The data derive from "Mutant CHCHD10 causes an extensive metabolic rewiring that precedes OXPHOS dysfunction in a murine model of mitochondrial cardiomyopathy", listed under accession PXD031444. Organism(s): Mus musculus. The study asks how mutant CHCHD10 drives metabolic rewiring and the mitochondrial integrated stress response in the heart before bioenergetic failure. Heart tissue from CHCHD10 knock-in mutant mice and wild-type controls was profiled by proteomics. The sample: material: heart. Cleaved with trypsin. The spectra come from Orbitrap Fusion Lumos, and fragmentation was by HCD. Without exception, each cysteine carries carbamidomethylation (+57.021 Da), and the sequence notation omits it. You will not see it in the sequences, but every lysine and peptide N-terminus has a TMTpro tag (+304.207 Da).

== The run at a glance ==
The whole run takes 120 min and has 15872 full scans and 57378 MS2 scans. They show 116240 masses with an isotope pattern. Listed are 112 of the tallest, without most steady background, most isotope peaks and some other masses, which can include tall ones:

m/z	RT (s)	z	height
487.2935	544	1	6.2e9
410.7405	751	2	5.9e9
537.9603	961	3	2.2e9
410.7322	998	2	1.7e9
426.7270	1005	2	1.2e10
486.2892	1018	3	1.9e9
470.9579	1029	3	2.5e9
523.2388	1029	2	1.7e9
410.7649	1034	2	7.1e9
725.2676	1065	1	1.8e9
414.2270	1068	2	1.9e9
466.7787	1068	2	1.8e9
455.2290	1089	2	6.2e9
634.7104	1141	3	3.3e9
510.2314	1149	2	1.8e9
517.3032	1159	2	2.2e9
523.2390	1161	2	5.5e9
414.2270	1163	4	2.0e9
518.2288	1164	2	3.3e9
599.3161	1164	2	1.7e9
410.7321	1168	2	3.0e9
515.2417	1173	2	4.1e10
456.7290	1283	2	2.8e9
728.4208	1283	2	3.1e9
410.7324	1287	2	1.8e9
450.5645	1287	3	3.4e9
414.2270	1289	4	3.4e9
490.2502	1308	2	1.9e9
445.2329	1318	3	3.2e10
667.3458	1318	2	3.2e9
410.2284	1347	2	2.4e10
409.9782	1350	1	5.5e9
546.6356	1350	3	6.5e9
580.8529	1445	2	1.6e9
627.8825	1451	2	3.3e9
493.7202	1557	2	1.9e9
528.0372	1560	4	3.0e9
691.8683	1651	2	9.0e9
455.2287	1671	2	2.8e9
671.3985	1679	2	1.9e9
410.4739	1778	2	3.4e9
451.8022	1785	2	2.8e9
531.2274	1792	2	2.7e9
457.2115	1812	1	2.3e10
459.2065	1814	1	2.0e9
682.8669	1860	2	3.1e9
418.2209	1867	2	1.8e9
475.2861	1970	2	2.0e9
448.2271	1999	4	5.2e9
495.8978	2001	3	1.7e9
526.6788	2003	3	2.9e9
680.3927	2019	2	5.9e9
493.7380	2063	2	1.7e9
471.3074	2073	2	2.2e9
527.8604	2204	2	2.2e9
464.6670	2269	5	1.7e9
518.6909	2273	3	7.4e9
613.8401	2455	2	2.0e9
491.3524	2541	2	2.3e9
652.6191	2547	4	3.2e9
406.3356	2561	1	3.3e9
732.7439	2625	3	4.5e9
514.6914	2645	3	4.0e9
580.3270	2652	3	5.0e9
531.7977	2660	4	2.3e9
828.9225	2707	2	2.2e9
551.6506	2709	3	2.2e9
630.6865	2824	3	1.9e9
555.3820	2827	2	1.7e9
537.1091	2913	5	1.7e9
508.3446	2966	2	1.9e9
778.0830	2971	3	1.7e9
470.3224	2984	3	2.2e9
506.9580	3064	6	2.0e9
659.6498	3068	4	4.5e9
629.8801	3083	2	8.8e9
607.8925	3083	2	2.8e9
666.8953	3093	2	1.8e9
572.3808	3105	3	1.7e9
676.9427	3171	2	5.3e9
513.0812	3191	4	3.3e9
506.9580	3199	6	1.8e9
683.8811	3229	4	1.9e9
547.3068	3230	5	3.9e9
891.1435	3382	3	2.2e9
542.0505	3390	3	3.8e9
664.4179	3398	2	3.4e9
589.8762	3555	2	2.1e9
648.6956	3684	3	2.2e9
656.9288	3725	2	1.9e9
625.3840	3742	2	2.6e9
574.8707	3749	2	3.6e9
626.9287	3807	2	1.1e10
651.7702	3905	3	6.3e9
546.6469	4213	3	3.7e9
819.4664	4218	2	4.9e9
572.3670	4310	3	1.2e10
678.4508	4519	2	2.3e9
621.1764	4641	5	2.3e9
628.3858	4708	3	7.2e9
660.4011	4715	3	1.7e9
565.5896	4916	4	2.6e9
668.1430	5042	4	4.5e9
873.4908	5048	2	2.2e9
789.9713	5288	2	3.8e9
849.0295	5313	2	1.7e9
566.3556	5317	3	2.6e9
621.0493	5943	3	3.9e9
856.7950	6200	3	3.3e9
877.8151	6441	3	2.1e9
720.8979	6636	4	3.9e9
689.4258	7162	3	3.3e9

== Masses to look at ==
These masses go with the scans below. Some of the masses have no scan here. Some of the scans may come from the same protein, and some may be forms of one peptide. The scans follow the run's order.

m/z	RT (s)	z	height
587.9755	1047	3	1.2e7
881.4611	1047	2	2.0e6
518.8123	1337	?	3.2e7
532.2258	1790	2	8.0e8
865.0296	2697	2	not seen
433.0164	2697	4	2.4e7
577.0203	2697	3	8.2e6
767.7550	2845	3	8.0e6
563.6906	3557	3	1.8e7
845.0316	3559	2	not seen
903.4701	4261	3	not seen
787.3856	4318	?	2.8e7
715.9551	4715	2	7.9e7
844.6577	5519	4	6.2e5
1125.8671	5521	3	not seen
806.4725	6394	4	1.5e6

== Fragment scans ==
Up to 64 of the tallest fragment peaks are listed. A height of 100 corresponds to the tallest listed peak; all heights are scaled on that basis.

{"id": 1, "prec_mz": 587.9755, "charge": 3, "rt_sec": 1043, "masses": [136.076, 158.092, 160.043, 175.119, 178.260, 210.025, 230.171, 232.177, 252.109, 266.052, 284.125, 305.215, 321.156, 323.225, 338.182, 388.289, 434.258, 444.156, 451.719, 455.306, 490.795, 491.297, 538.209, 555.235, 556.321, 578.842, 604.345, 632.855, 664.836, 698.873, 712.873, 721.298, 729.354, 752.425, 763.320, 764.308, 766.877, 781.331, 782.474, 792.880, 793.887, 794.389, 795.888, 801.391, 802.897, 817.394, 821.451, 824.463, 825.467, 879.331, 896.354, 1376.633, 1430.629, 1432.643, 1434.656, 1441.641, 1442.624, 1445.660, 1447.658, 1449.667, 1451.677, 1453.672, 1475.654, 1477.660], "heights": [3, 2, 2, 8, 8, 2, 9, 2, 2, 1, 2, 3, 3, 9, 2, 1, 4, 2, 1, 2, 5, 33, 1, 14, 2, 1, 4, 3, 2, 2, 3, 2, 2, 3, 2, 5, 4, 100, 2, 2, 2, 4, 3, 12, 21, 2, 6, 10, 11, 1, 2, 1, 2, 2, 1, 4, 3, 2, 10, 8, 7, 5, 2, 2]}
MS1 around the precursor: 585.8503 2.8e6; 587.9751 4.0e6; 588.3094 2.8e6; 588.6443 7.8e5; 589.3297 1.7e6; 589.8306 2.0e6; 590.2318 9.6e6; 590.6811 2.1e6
Putative peptide: EKDPEGCYR
Assignment confidence: 99%
Not ruled out: none
Peak assignments: 175.119 = y1; 338.182 = y2; 555.235 = y4; 781.331 = y6; 896.354 = y7; 664.836 = y8++; 434.258 = b1; 491.297 = b3++; 604.345 = b5++; 632.855 = b6++; 712.873 = b7++; 158.092 = y1-NH3; 321.156 = y2-NH3; 538.209 = y4-NH3; 763.320 = y6-H2O; 764.308 = y6-NH3; 879.331 = y7-NH3; 284.125 = int. PEG; 444.156 = int. PEGC; 136.076 = imm(Y); 305.215 = cleaved tag

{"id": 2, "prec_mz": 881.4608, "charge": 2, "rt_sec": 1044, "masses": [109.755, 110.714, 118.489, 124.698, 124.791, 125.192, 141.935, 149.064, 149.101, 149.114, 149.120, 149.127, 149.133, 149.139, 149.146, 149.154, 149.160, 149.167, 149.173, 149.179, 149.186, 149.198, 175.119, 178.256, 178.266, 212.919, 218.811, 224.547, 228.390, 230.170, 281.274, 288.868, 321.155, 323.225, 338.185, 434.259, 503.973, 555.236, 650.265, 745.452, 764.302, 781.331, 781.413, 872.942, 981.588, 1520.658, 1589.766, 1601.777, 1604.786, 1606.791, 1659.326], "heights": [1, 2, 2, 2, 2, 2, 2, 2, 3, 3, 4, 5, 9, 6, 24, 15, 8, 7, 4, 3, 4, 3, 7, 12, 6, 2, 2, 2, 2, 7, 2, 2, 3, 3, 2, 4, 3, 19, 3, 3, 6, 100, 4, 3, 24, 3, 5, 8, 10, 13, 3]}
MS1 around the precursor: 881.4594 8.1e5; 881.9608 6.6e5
The same neutral mass as scan 1, in a different charge state and at about the same time. Shared peaks include scan 1's b1, y1, y2, y4 and y6.
Putative peptide: EKDPEGCYR
Assignment confidence: 98%
Not ruled out: none
Peak assignments: 175.119 = y1; 338.185 = y2; 555.236 = y4; 781.331 = y6; 434.259 = b1; 981.588 = b3; 321.155 = y2-NH3; 764.302 = y6-NH3; 872.942 = parent-NH3++

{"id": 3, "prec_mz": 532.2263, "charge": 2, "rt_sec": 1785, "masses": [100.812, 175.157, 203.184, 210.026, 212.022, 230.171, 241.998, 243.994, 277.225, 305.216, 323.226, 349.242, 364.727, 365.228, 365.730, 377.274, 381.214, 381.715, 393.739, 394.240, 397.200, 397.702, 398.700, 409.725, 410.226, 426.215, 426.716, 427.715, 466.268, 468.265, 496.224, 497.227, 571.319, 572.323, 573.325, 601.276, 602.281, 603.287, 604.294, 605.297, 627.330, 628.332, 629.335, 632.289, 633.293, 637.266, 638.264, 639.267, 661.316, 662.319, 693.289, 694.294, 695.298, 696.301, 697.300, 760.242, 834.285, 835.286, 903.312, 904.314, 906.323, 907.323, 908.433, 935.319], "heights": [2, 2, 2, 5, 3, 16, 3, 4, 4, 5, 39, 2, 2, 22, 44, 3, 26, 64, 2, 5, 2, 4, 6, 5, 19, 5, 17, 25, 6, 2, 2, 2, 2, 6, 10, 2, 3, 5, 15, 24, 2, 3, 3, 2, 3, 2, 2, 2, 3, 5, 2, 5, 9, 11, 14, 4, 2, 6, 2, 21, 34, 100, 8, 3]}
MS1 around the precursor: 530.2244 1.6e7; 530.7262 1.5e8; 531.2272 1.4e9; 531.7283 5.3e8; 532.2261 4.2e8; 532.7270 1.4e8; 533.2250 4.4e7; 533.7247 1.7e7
Putative peptide: no peptide assigned

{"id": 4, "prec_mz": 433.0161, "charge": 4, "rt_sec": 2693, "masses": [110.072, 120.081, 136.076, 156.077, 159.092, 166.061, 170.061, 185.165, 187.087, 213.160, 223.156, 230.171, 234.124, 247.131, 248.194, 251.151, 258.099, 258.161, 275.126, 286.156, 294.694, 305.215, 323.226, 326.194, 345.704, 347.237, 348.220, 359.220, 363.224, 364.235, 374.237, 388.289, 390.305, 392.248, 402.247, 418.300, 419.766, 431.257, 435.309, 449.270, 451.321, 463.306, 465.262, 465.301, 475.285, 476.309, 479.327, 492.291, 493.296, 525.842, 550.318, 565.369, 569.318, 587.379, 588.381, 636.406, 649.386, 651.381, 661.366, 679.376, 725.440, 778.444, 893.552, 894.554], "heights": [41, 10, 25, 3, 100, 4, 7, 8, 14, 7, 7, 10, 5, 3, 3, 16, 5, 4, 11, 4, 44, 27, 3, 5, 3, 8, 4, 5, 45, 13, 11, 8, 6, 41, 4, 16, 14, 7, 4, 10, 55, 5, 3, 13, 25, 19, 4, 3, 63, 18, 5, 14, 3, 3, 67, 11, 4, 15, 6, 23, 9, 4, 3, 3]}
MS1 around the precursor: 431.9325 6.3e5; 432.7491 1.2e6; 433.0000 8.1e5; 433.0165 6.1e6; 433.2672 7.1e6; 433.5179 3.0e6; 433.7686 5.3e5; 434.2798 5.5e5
Putative peptide: STWVILHHK
Assignment confidence: 99%
Not ruled out: none
Peak assignments: 451.321 = y1; 588.381 = y2; 294.694 = y2++; 725.440 = y3; 363.224 = y3++; 419.766 = y4++; 476.309 = y5++; 525.842 = y6++; 392.248 = b1; 493.296 = b2; 679.376 = b3; 778.444 = b4; 475.285 = b2-H2O; 661.366 = b3-H2O; 465.301 = a2; 651.381 = a3; 185.165 = int. VI-CO; 213.160 = int. VI; 223.156 = int. LH-CO; 247.131 = int. HH-CO; 251.151 = int. LH; 258.161 = int. WV-CO; 275.126 = int. HH; 286.156 = int. WV; 364.235 = int. ILH; 463.306 = int. VILH; 110.072 = imm(H); 159.092 = imm(W); 305.215 = cleaved tag

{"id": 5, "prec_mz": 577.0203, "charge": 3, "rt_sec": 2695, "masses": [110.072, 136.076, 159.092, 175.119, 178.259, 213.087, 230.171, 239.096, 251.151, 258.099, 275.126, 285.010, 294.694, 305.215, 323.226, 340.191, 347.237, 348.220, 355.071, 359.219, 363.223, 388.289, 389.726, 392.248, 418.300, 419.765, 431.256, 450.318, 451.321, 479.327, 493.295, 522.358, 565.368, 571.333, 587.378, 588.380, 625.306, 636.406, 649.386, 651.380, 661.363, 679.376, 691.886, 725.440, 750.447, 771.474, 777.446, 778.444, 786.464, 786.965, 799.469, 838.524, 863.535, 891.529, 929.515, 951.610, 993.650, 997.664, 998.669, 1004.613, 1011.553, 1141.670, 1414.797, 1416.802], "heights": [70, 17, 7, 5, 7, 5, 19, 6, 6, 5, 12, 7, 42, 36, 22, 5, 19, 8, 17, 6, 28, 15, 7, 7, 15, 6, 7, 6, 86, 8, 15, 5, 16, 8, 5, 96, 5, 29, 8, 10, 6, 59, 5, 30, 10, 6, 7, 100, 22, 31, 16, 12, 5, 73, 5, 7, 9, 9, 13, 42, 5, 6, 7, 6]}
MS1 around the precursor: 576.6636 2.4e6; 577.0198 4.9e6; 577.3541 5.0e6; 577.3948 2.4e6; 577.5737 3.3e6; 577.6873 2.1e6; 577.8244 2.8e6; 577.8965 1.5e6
The same neutral mass as scan 4, in a different charge state and at about the same time. Recurring here: that scan's b3, b4, y1, y2, y2++, y3, y3++ and y4++.
Putative peptide: STWVILHHK
Assignment confidence: 99%
Not ruled out: none
Peak assignments: 451.321 = y1; 588.380 = y2; 294.694 = y2++; 725.440 = y3; 363.223 = y3++; 838.524 = y4; 419.765 = y4++; 951.610 = y5; 392.248 = b1; 493.295 = b2; 679.376 = b3; 778.444 = b4; 891.529 = b5; 1004.613 = b6; 1141.670 = b7; 661.363 = b3-H2O; 651.380 = a3; 750.447 = a4; 863.535 = a5; 251.151 = int. LH; 275.126 = int. HH; 110.072 = imm(H); 159.092 = imm(W); 305.215 = cleaved tag

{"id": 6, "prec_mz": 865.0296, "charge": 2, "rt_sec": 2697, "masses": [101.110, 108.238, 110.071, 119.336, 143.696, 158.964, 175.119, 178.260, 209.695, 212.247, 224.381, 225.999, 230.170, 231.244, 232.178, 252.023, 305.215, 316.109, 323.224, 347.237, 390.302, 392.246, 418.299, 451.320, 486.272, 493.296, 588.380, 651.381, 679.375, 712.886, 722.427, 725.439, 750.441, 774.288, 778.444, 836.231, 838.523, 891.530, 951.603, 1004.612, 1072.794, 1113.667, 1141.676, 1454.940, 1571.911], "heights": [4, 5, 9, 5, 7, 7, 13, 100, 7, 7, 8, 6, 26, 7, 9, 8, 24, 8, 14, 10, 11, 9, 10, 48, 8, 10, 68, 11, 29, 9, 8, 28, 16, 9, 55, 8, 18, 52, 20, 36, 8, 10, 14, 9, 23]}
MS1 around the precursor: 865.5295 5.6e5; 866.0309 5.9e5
Same neutral mass as scan 5, at another charge and at about the same time. Recurring here: scan 5's b5, b6, b7, y1, y2, y3, y4 and y5.
Putative peptide: STWVILHHK
Assignment confidence: 99%
Not ruled out: none
Peak assignments: 451.320 = y1; 588.380 = y2; 725.439 = y3; 838.523 = y4; 951.603 = y5; 392.246 = b1; 493.296 = b2; 679.375 = b3; 778.444 = b4; 891.530 = b5; 1004.612 = b6; 1141.676 = b7; 651.381 = a3; 110.071 = imm(H); 305.215 = cleaved tag

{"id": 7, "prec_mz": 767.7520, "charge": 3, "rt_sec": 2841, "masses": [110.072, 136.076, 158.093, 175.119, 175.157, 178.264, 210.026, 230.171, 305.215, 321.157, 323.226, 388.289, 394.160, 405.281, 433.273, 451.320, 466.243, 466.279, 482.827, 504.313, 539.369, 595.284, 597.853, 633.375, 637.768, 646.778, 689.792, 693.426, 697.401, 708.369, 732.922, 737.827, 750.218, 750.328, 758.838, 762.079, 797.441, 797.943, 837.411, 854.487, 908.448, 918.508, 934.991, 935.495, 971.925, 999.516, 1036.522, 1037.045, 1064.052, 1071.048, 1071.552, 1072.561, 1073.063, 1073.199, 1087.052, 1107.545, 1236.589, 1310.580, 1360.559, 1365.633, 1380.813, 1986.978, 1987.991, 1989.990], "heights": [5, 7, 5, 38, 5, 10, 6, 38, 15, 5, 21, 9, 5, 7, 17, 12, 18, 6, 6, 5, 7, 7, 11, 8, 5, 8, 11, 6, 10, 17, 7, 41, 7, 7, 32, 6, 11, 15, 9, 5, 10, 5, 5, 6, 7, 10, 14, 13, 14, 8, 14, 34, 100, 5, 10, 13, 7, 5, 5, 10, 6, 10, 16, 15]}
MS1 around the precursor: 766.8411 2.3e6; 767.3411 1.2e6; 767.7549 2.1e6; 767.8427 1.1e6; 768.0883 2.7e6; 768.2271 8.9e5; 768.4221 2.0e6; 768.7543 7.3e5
Putative peptide: QAKEEAQAEIEQYR
Assignment confidence: 99%
Not ruled out: none
Peak assignments: 175.119 = y1; 466.243 = y3; 595.284 = y4; 708.369 = y5; 837.411 = y6; 908.448 = y7; 1107.545 = y9; 1236.589 = y10; 1365.633 = y11; 934.991 = y13++; 433.273 = b1; 504.313 = b2; 597.853 = b5++; 633.375 = b6++; 697.401 = b7++; 732.922 = b8++; 797.441 = b9++; 918.508 = b11++; 158.093 = y1-NH3; 321.157 = y2-NH3; 405.281 = a1; 762.079 = parent-NH3+++; 136.076 = imm(Y); 305.215 = cleaved tag; 797.943 = b9++ 13C; 935.495 = y13++ 13C

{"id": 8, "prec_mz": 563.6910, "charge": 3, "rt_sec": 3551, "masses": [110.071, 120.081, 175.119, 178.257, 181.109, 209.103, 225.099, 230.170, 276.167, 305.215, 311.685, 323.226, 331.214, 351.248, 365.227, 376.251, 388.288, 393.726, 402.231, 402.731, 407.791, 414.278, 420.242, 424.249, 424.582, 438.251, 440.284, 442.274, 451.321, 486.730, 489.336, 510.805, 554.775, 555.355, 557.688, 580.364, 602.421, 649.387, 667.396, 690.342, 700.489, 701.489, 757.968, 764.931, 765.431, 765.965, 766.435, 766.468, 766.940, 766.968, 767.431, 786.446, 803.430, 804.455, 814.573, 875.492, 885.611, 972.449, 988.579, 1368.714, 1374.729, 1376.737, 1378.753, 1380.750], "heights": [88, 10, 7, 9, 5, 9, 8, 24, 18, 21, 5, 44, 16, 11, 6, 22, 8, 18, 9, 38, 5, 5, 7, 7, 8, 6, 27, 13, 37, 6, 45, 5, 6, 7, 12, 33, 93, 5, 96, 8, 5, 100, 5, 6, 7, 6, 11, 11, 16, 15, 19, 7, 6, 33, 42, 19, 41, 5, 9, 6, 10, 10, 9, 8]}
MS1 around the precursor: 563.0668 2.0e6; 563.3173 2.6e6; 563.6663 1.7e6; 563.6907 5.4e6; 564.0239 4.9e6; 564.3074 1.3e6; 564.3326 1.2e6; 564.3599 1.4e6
Putative peptide: ALIVLAHSEK
Assignment confidence: 99%
Not ruled out: none
Peak assignments: 451.321 = y1; 580.364 = y2; 667.396 = y3; 804.455 = y4; 402.731 = y4++; 875.492 = y5; 438.251 = y5++; 988.579 = y6; 376.251 = b1; 489.336 = b2; 602.421 = b3; 701.489 = b4; 814.573 = b5; 885.611 = b6; 555.355 = b8++; 649.387 = y3-H2O; 786.446 = y4-H2O; 393.726 = y4-H2O++; 557.688 = parent-H2O+++; 181.109 = int. AH-CO; 209.103 = int. AH; 225.099 = int. HS; 110.071 = imm(H); 305.215 = cleaved tag

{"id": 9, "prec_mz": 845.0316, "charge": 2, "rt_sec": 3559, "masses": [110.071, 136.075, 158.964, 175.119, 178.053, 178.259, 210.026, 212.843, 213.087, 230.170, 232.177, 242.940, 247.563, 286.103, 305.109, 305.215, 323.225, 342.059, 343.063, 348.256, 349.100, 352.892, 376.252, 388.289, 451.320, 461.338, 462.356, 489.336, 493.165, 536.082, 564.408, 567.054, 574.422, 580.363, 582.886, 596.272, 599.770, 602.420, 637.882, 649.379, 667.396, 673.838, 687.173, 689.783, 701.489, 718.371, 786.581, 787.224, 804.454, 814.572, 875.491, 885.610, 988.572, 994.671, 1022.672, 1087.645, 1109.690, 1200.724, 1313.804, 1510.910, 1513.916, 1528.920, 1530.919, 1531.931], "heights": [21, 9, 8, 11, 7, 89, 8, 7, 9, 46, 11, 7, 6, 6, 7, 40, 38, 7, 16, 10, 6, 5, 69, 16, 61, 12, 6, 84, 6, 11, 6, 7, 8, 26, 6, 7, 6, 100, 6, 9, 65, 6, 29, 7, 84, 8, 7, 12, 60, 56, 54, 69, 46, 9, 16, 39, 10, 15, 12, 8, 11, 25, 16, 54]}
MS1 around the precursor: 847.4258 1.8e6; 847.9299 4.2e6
The same neutral mass as scan 8, at another charge and at about the same time. Shared peaks include scan 8's b5, b6, y1, y2, y3, y4, y5 and y6.
Putative peptide: ALIVLAHSEK
Assignment confidence: 99%
Not ruled out: none
Peak assignments: 451.320 = y1; 580.363 = y2; 667.396 = y3; 804.454 = y4; 875.491 = y5; 988.572 = y6; 1087.645 = y7; 1200.724 = y8; 1313.804 = y9; 376.252 = b1; 489.336 = b2; 602.420 = b3; 701.489 = b4; 814.572 = b5; 885.610 = b6; 1022.672 = b7; 649.379 = y3-H2O; 348.256 = a1; 461.338 = a2; 574.422 = a3; 786.581 = a5; 994.671 = a7; 110.071 = imm(H); 305.215 = cleaved tag

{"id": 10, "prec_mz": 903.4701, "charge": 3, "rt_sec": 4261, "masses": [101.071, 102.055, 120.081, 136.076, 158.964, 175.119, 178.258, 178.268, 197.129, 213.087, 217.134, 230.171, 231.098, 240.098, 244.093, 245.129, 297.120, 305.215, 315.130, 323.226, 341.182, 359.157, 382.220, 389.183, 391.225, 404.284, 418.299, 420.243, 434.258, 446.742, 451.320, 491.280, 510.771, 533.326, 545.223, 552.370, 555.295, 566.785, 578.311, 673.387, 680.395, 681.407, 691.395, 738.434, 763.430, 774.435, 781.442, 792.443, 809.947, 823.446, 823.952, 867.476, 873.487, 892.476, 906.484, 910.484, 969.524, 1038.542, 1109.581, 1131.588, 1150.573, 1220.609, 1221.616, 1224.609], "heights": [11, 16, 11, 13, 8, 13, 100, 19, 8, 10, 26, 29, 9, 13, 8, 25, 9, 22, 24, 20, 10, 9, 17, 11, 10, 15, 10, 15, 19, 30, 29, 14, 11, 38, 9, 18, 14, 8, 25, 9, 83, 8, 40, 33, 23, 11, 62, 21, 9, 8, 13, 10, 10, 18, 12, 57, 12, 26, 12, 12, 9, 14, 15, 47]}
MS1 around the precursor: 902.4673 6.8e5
Putative peptide: DASLTNQDALPFYTEGETK
Assignment confidence: 99%
Not ruled out: none
Peak assignments: 451.320 = y1; 552.370 = y2; 681.407 = y3; 738.434 = y4; 867.476 = y5; 1131.588 = y7; 420.243 = b1; 491.280 = b2; 578.311 = b3; 691.395 = b4; 792.443 = b5; 906.484 = b6; 1220.609 = b9; 673.387 = b4-H2O; 774.435 = b5-H2O; 315.130 = int. QDA; 101.071 = imm(Q); 102.055 = imm(E); 120.081 = imm(F); 136.076 = imm(Y); 305.215 = cleaved tag; 1221.616 = b9 13C

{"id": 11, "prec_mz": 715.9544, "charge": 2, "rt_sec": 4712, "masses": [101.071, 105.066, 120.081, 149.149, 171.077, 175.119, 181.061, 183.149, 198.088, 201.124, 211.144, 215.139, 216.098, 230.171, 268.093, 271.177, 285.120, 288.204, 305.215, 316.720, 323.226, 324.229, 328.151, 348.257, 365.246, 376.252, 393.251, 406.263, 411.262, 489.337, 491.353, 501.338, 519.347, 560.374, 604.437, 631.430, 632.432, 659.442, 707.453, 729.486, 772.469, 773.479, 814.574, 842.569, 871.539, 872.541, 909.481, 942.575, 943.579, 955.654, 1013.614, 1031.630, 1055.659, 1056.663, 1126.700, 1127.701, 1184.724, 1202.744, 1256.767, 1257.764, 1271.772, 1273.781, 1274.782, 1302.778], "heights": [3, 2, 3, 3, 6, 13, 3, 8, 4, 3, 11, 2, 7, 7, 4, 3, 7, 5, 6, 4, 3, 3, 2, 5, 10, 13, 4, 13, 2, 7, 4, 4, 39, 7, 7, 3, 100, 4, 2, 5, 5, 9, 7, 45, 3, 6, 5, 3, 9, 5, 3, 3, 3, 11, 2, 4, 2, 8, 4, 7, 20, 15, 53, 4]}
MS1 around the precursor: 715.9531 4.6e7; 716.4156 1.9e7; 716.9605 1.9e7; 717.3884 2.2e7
Putative peptide: ALAVGGLGSIIR
Assignment confidence: 99%
Not ruled out: none
Peak assignments: 175.119 = y1; 288.204 = y2; 772.469 = y8; 871.539 = y9; 942.575 = y10; 1055.659 = y11; 376.252 = b1; 489.337 = b2; 560.374 = b3; 659.442 = b4; 773.479 = b6; 271.177 = y2-NH3; 348.257 = a1; 305.215 = cleaved tag

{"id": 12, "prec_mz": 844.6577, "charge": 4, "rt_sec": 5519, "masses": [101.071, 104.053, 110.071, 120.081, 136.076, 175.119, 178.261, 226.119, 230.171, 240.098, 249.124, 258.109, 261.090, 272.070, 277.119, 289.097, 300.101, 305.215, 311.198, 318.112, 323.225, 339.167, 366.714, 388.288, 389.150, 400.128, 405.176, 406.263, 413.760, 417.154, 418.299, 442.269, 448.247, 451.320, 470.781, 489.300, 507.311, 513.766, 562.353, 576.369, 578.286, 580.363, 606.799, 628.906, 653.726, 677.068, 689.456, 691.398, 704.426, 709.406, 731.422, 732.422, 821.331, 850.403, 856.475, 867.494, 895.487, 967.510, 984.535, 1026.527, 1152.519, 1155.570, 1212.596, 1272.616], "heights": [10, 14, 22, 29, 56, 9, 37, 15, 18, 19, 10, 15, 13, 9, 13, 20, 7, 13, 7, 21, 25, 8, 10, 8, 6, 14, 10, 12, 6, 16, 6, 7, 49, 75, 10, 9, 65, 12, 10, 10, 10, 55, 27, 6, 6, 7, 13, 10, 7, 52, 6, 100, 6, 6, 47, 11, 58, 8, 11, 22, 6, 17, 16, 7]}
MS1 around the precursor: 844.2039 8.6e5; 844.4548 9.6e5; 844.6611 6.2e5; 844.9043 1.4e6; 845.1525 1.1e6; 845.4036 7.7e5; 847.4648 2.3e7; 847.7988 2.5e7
Putative peptide: TTPQYMEGMEQVFEQCQQFEEK
Assignment confidence: 90%
Not ruled out: none
Peak assignments: 451.320 = y1; 580.363 = y2; 709.406 = y3; 856.475 = y4; 984.535 = y5; 1272.616 = y7; 406.263 = b1; 507.311 = b2; 732.422 = b4; 895.487 = b5; 1026.527 = b6; 1155.570 = b7; 1212.596 = b8; 562.353 = y2-H2O; 691.398 = y3-H2O; 967.510 = y5-NH3; 489.300 = b2-H2O; 576.369 = a3; 704.426 = a4; 867.494 = a5; 226.119 = int. PQ; 240.098 = int. EQ-H2O; 249.124 = int. FE-CO; 258.109 = int. EQ; 261.090 = int. ME; 277.119 = int. FE; 289.097 = int. QC; 300.101 = int. MEG-H2O; 318.112 = int. MEG; 389.150 = int. MEQ; 405.176 = int. FEQ; 417.154 = int. QCQ; 101.071 = imm(Q); 104.053 = imm(M); 120.081 = imm(F); 136.076 = imm(Y); 305.215 = cleaved tag

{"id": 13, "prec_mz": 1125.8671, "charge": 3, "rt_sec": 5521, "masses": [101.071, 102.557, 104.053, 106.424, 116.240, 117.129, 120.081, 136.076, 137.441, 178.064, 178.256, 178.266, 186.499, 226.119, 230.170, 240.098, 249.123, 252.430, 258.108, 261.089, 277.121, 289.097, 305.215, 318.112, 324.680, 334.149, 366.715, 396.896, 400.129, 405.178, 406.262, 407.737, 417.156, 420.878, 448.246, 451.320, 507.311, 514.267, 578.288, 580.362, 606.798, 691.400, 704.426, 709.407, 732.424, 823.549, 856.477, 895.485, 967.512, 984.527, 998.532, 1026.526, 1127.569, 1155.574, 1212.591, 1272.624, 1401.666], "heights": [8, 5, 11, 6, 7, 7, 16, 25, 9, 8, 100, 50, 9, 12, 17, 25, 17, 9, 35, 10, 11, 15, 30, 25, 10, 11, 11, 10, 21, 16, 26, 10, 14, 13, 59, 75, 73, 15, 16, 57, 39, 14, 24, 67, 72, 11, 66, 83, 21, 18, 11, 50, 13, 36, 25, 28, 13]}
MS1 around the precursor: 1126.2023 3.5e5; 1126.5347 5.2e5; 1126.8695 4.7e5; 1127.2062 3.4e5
The same neutral mass as scan 12, at another charge and at about the same time. Recurring here: scan 12's b7, b8, y1, y2, y3, y4, y5 and y7.
Putative peptide: TTPQYMEGMEQVFEQCQQFEEK
Assignment confidence: 98%
Not ruled out: none
Peak assignments: 451.320 = y1; 580.362 = y2; 709.407 = y3; 856.477 = y4; 984.527 = y5; 1272.624 = y7; 406.262 = b1; 507.311 = b2; 732.424 = b4; 895.485 = b5; 1026.526 = b6; 1155.574 = b7; 1212.591 = b8; 691.400 = y3-H2O; 967.512 = y5-NH3; 704.426 = a4; 998.532 = a6; 1127.569 = a7; 226.119 = int. PQ; 240.098 = int. EQ-H2O; 249.123 = int. FE-CO; 258.108 = int. EQ; 261.089 = int. ME; 277.121 = int. FE; 289.097 = int. QC; 318.112 = int. MEG; 405.178 = int. FEQ; 417.156 = int. QCQ; 101.071 = imm(Q); 104.053 = imm(M); 120.081 = imm(F); 136.076 = imm(Y); 305.215 = cleaved tag

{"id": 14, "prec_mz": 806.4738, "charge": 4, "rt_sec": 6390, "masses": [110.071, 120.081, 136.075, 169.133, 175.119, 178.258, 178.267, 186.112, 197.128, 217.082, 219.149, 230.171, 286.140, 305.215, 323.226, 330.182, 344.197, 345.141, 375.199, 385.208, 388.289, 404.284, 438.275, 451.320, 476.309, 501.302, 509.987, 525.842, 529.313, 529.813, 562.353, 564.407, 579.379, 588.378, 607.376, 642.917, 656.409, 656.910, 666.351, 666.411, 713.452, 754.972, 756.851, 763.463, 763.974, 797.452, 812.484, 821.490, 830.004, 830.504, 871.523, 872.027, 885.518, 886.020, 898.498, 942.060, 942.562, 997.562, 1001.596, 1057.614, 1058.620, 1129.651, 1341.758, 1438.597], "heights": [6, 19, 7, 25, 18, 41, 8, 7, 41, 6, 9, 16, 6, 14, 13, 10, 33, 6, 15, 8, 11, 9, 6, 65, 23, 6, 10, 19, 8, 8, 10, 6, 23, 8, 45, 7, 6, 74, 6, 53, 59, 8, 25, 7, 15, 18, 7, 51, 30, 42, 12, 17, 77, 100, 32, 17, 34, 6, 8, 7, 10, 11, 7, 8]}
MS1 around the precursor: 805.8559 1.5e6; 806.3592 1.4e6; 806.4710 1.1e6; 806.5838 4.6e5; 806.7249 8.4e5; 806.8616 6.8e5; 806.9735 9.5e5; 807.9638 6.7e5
Putative peptide: VKDVYVITDQIPVFVTMSQK
Assignment confidence: 99%
Not ruled out: none
Peak assignments: 451.320 = y1; 579.379 = y2; 666.411 = y3; 797.452 = y4; 898.498 = y5; 997.562 = y6; 404.284 = b1; 476.309 = b3++; 525.842 = b4++; 607.376 = b5++; 656.910 = b6++; 713.452 = b7++; 763.974 = b8++; 821.490 = b9++; 885.518 = b10++; 942.060 = b11++; 562.353 = y2-NH3; 754.972 = b8-H2O++; 812.484 = b9-H2O++; 169.133 = int. PV-CO; 197.128 = int. PV; 217.082 = int. TD; 344.197 = int. PVF; 345.141 = int. TDQ; 438.275 = int. QIPV; 120.081 = imm(F); 136.075 = imm(Y); 305.215 = cleaved tag; 886.020 = b10++ 13C; 942.562 = b11++ 13C

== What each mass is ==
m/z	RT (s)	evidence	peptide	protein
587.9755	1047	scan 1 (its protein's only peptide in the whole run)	EKDPEGCYR	Coa7 (rests on one peptide)
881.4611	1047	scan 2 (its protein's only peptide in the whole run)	EKDPEGCYR	Coa7 (rests on one peptide)
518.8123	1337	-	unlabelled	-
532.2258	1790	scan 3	unlabelled	-
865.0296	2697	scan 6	STWVILHHK	Cyb5a
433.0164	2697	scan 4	STWVILHHK	Cyb5a
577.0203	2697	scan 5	STWVILHHK	Cyb5a
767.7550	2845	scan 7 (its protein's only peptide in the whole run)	QAKEEAQAEIEQYR	Atp6v1g1 (rests on one peptide)
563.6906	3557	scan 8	ALIVLAHSEK	Nqo1
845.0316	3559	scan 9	ALIVLAHSEK	Nqo1
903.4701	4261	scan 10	DASLTNQDALPFYTEGETK	Macf1
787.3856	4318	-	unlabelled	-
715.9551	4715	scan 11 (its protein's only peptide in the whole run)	ALAVGGLGSIIR	Arpc5l (rests on one peptide)
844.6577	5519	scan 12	TTPQYMEGMEQVFEQCQQFEEK	Pacsin1
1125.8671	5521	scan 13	TTPQYMEGMEQVFEQCQQFEEK	Pacsin1
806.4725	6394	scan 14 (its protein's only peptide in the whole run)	VKDVYVITDQIPVFVTMSQK	Gpnmb (rests on one peptide)